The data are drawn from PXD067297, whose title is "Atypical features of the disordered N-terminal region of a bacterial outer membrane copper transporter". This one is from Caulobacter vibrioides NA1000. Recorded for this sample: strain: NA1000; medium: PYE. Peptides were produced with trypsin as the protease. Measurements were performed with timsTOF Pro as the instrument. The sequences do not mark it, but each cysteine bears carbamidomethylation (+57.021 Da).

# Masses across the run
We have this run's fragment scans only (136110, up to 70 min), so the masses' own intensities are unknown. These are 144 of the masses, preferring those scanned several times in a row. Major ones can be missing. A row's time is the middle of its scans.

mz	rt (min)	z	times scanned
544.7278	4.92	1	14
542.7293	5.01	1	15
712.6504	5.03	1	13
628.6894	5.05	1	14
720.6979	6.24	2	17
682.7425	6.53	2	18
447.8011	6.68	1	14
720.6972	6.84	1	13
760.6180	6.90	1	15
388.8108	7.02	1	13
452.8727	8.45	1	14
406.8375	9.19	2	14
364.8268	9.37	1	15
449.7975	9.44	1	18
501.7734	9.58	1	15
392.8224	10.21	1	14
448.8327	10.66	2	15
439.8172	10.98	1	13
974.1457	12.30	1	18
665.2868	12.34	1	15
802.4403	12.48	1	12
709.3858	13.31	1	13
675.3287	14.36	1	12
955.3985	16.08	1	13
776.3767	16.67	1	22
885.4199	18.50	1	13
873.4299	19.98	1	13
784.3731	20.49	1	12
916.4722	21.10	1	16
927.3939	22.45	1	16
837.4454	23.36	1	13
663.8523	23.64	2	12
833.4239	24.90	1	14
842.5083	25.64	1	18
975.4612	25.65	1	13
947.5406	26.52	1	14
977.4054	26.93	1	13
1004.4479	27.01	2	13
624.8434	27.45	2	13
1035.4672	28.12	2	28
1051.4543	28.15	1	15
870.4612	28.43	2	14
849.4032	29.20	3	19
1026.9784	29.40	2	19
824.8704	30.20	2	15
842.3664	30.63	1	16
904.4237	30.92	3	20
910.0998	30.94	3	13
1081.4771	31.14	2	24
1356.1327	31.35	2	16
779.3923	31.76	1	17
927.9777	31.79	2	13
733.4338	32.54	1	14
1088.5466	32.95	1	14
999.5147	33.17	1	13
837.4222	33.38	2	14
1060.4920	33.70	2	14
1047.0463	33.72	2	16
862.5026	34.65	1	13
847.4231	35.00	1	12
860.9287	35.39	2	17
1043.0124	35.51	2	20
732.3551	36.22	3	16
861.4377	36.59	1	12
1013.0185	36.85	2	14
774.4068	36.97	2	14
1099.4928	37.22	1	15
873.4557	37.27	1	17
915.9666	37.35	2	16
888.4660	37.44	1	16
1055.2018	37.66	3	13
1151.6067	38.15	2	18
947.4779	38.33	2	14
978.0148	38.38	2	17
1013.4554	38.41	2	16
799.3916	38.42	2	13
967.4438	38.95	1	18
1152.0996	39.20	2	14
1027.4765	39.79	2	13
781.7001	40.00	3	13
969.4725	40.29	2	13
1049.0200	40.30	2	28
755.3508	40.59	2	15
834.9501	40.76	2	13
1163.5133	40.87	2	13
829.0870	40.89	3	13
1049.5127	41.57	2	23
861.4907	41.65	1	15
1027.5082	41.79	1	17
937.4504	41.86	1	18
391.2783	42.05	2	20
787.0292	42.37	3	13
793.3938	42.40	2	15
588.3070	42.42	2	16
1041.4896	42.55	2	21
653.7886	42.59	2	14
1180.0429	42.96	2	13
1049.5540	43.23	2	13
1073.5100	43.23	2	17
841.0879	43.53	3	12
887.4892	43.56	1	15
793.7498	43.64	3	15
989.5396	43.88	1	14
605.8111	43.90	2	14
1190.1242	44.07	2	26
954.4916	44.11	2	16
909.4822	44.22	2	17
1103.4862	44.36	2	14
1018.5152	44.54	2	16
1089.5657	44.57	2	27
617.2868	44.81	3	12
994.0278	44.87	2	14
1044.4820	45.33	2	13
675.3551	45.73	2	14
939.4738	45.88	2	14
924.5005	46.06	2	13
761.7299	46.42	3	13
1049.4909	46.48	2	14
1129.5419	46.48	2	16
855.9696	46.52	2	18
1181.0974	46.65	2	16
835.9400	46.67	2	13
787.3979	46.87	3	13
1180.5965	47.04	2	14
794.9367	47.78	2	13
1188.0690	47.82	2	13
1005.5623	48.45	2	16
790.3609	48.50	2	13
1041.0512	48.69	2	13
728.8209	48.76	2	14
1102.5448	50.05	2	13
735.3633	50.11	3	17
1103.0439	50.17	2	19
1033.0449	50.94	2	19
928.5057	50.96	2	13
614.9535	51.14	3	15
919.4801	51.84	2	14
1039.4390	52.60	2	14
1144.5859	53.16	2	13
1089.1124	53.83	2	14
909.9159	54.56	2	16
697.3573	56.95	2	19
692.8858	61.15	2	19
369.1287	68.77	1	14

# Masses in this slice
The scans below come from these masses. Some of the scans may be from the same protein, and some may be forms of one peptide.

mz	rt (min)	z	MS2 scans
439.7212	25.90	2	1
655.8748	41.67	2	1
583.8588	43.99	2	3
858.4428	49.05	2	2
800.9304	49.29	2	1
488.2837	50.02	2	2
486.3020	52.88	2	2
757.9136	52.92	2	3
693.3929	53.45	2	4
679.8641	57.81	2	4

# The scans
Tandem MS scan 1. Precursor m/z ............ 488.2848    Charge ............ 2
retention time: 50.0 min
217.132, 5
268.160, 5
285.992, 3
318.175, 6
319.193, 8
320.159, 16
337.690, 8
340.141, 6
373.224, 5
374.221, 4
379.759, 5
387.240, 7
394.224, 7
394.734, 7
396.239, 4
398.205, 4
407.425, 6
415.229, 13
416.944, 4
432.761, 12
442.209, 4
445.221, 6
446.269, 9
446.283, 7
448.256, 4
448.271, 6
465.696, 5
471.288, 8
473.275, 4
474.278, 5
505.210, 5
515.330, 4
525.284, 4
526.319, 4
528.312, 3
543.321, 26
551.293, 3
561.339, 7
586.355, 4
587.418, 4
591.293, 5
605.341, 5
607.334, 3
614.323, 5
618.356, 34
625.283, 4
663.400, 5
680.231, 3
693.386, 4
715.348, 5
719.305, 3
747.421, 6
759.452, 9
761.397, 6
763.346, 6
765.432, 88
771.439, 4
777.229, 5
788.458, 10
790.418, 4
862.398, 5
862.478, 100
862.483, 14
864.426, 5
Interpreted peaks: 320.159 is y(3), 448.256 is y(4), 561.339 is y(5), 618.356 is y(6), 765.432 is y(7), 862.483 is y(8), 415.229 is b(4), 528.312 is b(5), 387.240 is a(4), 373.224 is internal KPF
Suggested sequence: LPFGLKPFG - 99%
Protein: Sphingosine kinase/diacylglycerol kinase-related protein (CCNA_01218, A0A0H3C600)

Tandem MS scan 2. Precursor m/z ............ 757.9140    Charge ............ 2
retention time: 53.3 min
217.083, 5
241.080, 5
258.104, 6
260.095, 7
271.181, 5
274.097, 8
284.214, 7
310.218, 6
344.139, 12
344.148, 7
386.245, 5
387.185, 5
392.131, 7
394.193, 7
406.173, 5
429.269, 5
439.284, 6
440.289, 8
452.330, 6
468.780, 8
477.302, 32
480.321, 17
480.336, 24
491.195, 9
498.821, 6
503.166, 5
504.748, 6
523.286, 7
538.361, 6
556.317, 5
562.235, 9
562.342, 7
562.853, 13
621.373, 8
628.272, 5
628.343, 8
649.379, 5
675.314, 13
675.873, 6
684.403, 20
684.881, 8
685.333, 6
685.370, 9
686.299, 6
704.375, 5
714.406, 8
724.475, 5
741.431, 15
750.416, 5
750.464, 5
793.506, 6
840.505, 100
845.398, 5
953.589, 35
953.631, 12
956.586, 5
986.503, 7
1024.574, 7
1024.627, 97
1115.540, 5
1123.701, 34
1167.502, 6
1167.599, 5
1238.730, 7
Interpreted peaks: 392.131 is y(3), 491.195 is y(4), 562.235 is y(5), 675.314 is y(6), 480.336 is b(4), 741.431 is b(7), 840.505 is b(8), 953.589 is b(9), 477.302 is b(9)²⁺, 1024.627 is b(10), 1123.701 is b(11), 562.342 is b(11)²⁺, 1238.730 is b(12), 468.780 is b(9)-NH3²⁺, 675.873 is b(13)-NH3²⁺, 452.330 is a(4)
Suggested sequence: RLPIGFGVLAVDEE - 99%
Protein: 6,7-dimethyl-8-ribityllumazine synthase 2 (ribH2, Q9A8J4)

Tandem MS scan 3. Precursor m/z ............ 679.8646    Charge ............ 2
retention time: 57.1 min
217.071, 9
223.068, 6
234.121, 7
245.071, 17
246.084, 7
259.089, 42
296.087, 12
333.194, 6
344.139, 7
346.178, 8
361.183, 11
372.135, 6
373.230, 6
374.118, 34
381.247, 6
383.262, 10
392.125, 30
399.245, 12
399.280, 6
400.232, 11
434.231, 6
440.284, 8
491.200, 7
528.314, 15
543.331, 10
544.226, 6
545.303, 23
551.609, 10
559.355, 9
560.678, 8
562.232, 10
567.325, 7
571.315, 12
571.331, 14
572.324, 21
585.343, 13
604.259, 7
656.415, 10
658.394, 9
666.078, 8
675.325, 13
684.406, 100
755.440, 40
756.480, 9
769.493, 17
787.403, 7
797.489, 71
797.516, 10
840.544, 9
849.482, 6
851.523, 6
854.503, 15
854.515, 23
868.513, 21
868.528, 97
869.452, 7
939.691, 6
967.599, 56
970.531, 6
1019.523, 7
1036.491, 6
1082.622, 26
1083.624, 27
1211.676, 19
Relative to scan 2, this peptide measures about 156.10 Da lighter. Shared peaks include scan 2's y(3), y(4), y(5) and y(6). Moved by the same mass: scan 2's b(7) to 585.343 (b(6) here), b(8) to 684.406 (b(7) here), b(9) to 797.489 (b(8) here), b(10) to 868.528 (b(9) here), b(11) to 967.599 (b(10) here).
Interpreted peaks: 392.125 is y(3), 491.200 is y(4), 562.232 is y(5), 675.325 is y(6), 381.247 is b(4), 528.314 is b(5), 585.343 is b(6), 684.406 is b(7), 797.489 is b(8), 868.528 is b(9), 967.599 is b(10), 1082.622 is b(11), 1211.676 is b(12), 259.089 is y(2)-H2O, 374.118 is y(3)-H2O, 544.226 is y(5)-H2O, 567.325 is b(6)-H2O, 656.415 is a(7), 769.493 is a(8), 361.183 is internal GFGV, 383.262 is internal VLAV, 1083.624 is b(11) M+1
Suggested sequence: LPIGFGVLAVDEE - 99%
Protein: 6,7-dimethyl-8-ribityllumazine synthase 2 (ribH2, Q9A8J4)

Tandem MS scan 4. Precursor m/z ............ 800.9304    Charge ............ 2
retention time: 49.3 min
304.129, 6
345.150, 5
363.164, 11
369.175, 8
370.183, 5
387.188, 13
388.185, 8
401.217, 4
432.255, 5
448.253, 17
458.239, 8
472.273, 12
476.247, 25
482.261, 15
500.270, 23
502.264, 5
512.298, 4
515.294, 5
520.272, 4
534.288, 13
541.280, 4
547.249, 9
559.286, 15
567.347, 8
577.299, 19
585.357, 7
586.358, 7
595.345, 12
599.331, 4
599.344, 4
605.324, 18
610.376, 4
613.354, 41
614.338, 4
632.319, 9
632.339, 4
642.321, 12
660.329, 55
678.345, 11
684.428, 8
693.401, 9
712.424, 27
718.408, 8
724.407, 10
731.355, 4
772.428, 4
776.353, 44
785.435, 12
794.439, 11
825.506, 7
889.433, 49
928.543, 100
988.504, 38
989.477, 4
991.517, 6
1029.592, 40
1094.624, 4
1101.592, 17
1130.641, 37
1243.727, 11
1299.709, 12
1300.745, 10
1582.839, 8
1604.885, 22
Interpreted peaks: 432.255 is y(4), 776.353 is y(8), 889.433 is y(9), 988.504 is y(10), 1101.592 is y(11), 387.188 is b(4), 500.270 is b(5), 613.354 is b(6), 712.424 is b(7), 825.506 is b(8), 599.331 is y(12)-NH3²⁺, 369.175 is b(4)-H2O, 482.261 is b(5)-H2O, 595.345 is b(6)-H2O, 472.273 is a(5), 585.357 is a(6), 684.428 is a(7)
Suggested sequence: TGLDLLVIDGGDGTVR - 90%
Protein: Sphingosine kinase/diacylglycerol kinase-related protein (CCNA_01218, A0A0H3C600)

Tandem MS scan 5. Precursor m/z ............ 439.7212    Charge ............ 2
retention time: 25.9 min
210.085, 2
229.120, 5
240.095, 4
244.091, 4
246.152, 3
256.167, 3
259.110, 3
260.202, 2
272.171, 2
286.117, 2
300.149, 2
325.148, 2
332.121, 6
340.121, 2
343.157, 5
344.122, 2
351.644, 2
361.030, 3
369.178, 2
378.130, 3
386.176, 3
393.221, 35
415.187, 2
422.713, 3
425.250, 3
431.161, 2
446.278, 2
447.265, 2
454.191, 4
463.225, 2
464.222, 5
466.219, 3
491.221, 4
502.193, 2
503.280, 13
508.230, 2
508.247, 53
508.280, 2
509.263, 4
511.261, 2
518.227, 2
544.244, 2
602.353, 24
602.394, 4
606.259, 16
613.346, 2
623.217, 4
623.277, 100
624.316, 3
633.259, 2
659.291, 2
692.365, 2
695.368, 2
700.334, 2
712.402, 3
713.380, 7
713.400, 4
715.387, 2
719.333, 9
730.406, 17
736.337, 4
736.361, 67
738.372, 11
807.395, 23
Interpreted peaks: 246.152 is y(2), 393.221 is y(3), 508.247 is y(4), 623.277 is y(5), 736.361 is y(6), 807.395 is y(7), 256.167 is b(3), 491.221 is y(4)-NH3, 606.259 is y(5)-NH3, 719.333 is y(6)-NH3, 378.130 is internal DDF
Suggested sequence: AALDDFAR - 99%
Protein: Sphingosine kinase/diacylglycerol kinase-related protein (CCNA_01218, A0A0H3C600)

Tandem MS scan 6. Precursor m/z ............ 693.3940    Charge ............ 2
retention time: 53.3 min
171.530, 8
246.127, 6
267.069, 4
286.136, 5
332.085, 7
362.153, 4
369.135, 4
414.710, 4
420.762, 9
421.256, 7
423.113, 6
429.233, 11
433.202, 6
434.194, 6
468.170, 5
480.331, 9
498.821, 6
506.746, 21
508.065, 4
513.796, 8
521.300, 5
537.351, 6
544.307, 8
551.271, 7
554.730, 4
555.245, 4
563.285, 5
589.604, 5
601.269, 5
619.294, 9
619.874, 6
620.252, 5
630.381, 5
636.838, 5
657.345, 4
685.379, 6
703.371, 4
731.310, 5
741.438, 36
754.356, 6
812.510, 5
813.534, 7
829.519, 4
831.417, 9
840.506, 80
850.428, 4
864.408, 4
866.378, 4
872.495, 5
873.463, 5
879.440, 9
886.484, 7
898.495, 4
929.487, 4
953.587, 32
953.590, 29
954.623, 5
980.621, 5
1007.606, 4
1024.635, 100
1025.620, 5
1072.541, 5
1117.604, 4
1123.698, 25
Relative to scan 2, this peptide measures about 129.04 Da lighter. The peaks in common include scan 2's b(4), b(7), b(8), b(9), b(10) and b(11). Shifted by that mass: scan 2's y(4) to 362.153 (y(3) here).
Interpreted peaks: 362.153 is y(3), 480.331 is b(4), 537.351 is b(5), 741.438 is b(7), 840.506 is b(8), 420.762 is b(8)²⁺, 953.590 is b(9), 1024.635 is b(10), 1123.698 is b(11), 619.874 is b(12)²⁺, 831.417 is y(8)-H2O, 1007.606 is b(10)-NH3, 812.510 is a(8)
Suggested sequence: RLPIGFGVLAVDE - 99%
Protein: 6,7-dimethyl-8-ribityllumazine synthase 2 (ribH2, Q9A8J4)

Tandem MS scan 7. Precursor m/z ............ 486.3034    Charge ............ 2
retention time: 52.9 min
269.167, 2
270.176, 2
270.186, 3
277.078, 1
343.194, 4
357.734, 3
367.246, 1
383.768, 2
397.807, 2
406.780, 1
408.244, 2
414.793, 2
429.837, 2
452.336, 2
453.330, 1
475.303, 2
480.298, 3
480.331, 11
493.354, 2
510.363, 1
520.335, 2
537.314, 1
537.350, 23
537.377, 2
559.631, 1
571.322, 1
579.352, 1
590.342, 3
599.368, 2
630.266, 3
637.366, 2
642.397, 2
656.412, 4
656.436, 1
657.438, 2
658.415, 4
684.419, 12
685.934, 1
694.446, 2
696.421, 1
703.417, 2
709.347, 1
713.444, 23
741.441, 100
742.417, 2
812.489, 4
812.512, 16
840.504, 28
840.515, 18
Compared with scan 6, the neutral mass is about 414.18 Da lighter. Recurring here: scan 6's b(4), b(5), b(7) and b(8).
Interpreted peaks: 367.246 is b(3), 480.331 is b(4), 537.350 is b(5), 684.419 is b(6), 741.441 is b(7), 840.504 is b(8), 452.336 is a(4), 713.444 is a(7), 812.512 is a(8), 571.322 is internal PIGFGV
Suggested sequence: RLPIGFGVL - 98%
Protein: 6,7-dimethyl-8-ribityllumazine synthase 2 (ribH2, Q9A8J4)

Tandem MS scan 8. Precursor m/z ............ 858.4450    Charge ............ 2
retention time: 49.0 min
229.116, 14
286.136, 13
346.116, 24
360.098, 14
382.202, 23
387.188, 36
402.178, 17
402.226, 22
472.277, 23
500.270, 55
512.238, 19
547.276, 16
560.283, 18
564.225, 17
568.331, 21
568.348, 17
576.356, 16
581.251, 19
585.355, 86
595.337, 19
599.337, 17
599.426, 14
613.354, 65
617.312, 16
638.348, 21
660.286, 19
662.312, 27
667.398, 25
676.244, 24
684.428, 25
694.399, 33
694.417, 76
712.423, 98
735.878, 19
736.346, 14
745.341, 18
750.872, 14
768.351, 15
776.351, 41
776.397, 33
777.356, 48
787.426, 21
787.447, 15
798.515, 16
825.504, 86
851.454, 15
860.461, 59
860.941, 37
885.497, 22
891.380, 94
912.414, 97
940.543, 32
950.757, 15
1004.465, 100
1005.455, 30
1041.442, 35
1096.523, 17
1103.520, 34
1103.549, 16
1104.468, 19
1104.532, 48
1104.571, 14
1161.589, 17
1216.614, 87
Relative to scan 4, the neutral mass is about 115.03 Da heavier. Recurring here: that scan's b(4), b(5), b(6), b(7) and b(8). Shifted by that mass: scan 4's y(4) to 547.276 (y(5) here), y(8) to 891.380 (y(9) here), y(9) to 1004.465 (y(10) here), y(10) to 1103.520 (y(11) here), y(11) to 1216.614 (y(12) here).
Interpreted peaks: 547.276 is y(5), 662.312 is y(6), 776.351 is y(8), 891.380 is y(9), 1004.465 is y(10), 1103.520 is y(11), 1216.614 is y(12), 387.188 is b(4), 500.270 is b(5), 613.354 is b(6), 712.423 is b(7), 825.504 is b(8), 940.543 is b(9), 595.337 is b(6)-H2O, 694.417 is b(7)-H2O, 472.277 is a(5), 585.355 is a(6), 684.428 is a(7), 229.116 is internal LD
Suggested sequence: TGLDLLVIDGGDGTVRD - 99%
Protein: Sphingosine kinase/diacylglycerol kinase-related protein (CCNA_01218, A0A0H3C600)

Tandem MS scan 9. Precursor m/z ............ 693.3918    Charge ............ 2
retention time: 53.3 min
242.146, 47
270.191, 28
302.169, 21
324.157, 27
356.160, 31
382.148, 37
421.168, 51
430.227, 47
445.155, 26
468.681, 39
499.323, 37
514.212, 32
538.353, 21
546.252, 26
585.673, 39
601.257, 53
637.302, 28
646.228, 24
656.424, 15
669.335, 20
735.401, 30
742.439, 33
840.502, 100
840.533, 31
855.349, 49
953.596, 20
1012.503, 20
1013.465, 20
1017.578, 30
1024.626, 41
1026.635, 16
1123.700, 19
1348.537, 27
Same precursor as scan 6 and at about the same time. Recurring here: that scan's b(8), b(9), b(10) and b(11).
Interpreted peaks: 270.191 is b(2), 840.502 is b(8), 953.596 is b(9), 1024.626 is b(10), 1123.700 is b(11)
Suggested sequence: RLPIGFGVLAVDE - 80%
Protein: 6,7-dimethyl-8-ribityllumazine synthase 2 (ribH2, Q9A8J4), if the peptide is right

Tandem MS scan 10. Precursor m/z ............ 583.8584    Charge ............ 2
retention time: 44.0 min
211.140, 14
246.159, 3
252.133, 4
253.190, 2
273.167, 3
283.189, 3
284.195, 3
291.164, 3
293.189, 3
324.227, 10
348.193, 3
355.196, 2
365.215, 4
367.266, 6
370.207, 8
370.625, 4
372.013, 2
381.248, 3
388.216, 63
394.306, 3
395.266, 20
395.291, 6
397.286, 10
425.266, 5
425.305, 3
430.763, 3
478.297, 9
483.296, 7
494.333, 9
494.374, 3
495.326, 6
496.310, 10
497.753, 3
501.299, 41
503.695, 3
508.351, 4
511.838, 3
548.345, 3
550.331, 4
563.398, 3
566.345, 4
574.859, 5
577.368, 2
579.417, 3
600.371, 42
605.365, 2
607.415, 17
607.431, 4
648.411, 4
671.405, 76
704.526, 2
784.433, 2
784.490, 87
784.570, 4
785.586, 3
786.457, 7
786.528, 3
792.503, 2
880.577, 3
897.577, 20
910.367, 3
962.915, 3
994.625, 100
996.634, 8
Interpreted peaks: 291.164 is y(3), 388.216 is y(4), 501.299 is y(5), 600.371 is y(6), 671.405 is y(7), 784.490 is y(8), 897.577 is y(9), 994.625 is y(10), 548.345 is y(11)²⁺, 496.310 is b(5), 370.207 is y(4)-H2O, 483.296 is y(5)-H2O, 252.133 is b(3)-H2O, 365.215 is b(4)-H2O, 478.297 is b(5)-H2O, 648.411 is b(7)-H2O, 574.859 is parent-H2O²⁺, 284.195 is internal LAV, 324.227 is internal PLL, 355.196 is internal LPSG, 381.248 is internal AVLP, 395.266 is internal PLLA, 494.333 is internal PLLAV, 607.415 is internal PLLAVL
Suggested sequence: ATPLLAVLPSGK - 99%
Protein: Sphingosine kinase/diacylglycerol kinase-related protein (CCNA_01218, A0A0H3C600)

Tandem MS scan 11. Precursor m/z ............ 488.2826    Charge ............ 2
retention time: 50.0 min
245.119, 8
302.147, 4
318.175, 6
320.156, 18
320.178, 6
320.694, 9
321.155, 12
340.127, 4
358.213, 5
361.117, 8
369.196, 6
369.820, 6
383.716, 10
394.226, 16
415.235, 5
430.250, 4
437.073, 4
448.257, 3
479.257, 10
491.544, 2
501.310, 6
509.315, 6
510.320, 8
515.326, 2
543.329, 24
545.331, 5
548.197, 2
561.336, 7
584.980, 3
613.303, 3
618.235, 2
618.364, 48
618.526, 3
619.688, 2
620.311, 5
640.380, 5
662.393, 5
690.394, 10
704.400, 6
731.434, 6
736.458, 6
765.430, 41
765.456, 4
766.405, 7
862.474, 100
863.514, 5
The same precursor as scan 1 and at about the same time. Recurring here: that scan's b(4), y(3), y(4), y(5), y(6), y(7) and y(8).
Interpreted peaks: 320.156 is y(3), 448.257 is y(4), 561.336 is y(5), 618.364 is y(6), 765.430 is y(7), 862.474 is y(8), 358.213 is b(3), 415.235 is b(4), 543.329 is internal PFGLK, 640.380 is internal PFGLKP
Suggested sequence: LPFGLKPFG - 99%
Protein: Sphingosine kinase/diacylglycerol kinase-related protein (CCNA_01218, A0A0H3C600)

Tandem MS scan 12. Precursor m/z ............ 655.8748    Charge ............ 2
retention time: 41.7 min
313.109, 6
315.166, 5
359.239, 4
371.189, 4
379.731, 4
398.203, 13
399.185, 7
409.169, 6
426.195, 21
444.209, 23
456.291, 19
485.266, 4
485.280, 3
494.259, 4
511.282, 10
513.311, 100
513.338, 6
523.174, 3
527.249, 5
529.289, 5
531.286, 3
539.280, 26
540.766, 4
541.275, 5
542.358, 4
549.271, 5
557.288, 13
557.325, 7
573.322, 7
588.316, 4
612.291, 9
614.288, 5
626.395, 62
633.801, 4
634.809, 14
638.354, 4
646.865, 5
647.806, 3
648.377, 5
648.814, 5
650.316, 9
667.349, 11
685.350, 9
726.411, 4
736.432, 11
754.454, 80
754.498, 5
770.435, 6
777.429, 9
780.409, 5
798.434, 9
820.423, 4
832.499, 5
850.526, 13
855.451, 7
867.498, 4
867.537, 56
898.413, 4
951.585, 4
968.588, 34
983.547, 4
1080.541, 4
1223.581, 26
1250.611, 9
Interpreted peaks: 359.239 is y(3), 456.291 is y(4), 513.311 is y(5), 626.395 is y(6), 754.454 is y(7), 867.537 is y(8), 968.588 is y(9), 444.209 is b(5), 557.288 is b(6), 685.350 is b(7), 798.434 is b(8), 855.451 is b(9), 426.195 is b(5)-H2O, 539.280 is b(6)-H2O, 770.435 is a(8), 646.865 is parent-H2O²⁺
Suggested sequence: GGDLTIQLGPALR - 99%
Protein: Sphingosine kinase/diacylglycerol kinase-related protein (CCNA_01218, A0A0H3C600)

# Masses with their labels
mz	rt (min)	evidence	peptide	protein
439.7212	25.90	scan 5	AALDDFAR	Sphingosine kinase/diacylglycerol kinase-related protein (A0A0H3C600)
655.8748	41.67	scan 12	GGDLTIQLGPALR	Sphingosine kinase/diacylglycerol kinase-related protein (A0A0H3C600)
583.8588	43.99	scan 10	ATPLLAVLPSGK	Sphingosine kinase/diacylglycerol kinase-related protein (A0A0H3C600)
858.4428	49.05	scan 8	TGLDLLVIDGGDGTVRD	Sphingosine kinase/diacylglycerol kinase-related protein (A0A0H3C600)
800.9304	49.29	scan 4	TGLDLLVIDGGDGTVR	Sphingosine kinase/diacylglycerol kinase-related protein (A0A0H3C600)
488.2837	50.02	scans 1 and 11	LPFGLKPFG	Sphingosine kinase/diacylglycerol kinase-related protein (A0A0H3C600)
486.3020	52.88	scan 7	RLPIGFGVL	ribH2
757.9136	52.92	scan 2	RLPIGFGVLAVDEE	ribH2
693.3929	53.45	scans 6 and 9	RLPIGFGVLAVDE	ribH2
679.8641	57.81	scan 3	LPIGFGVLAVDEE	ribH2

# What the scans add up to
- Scans 1, 4, 5, 8, 10, 11 and 12: 6 peptides of Sphingosine kinase/diacylglycerol kinase-related protein (CCNA_01218, A0A0H3C600). These scans cover residues 66-90, 102-113, 242-250 and 314-326 of its 330 residues.
- Scans 2, 3, 6 and 7: 4 peptides of 6,7-dimethyl-8-ribityllumazine synthase 2 (ribH2, Q9A8J4). These scans cover residues 104-117 of its 154 residues. Scan 9 may belong here too.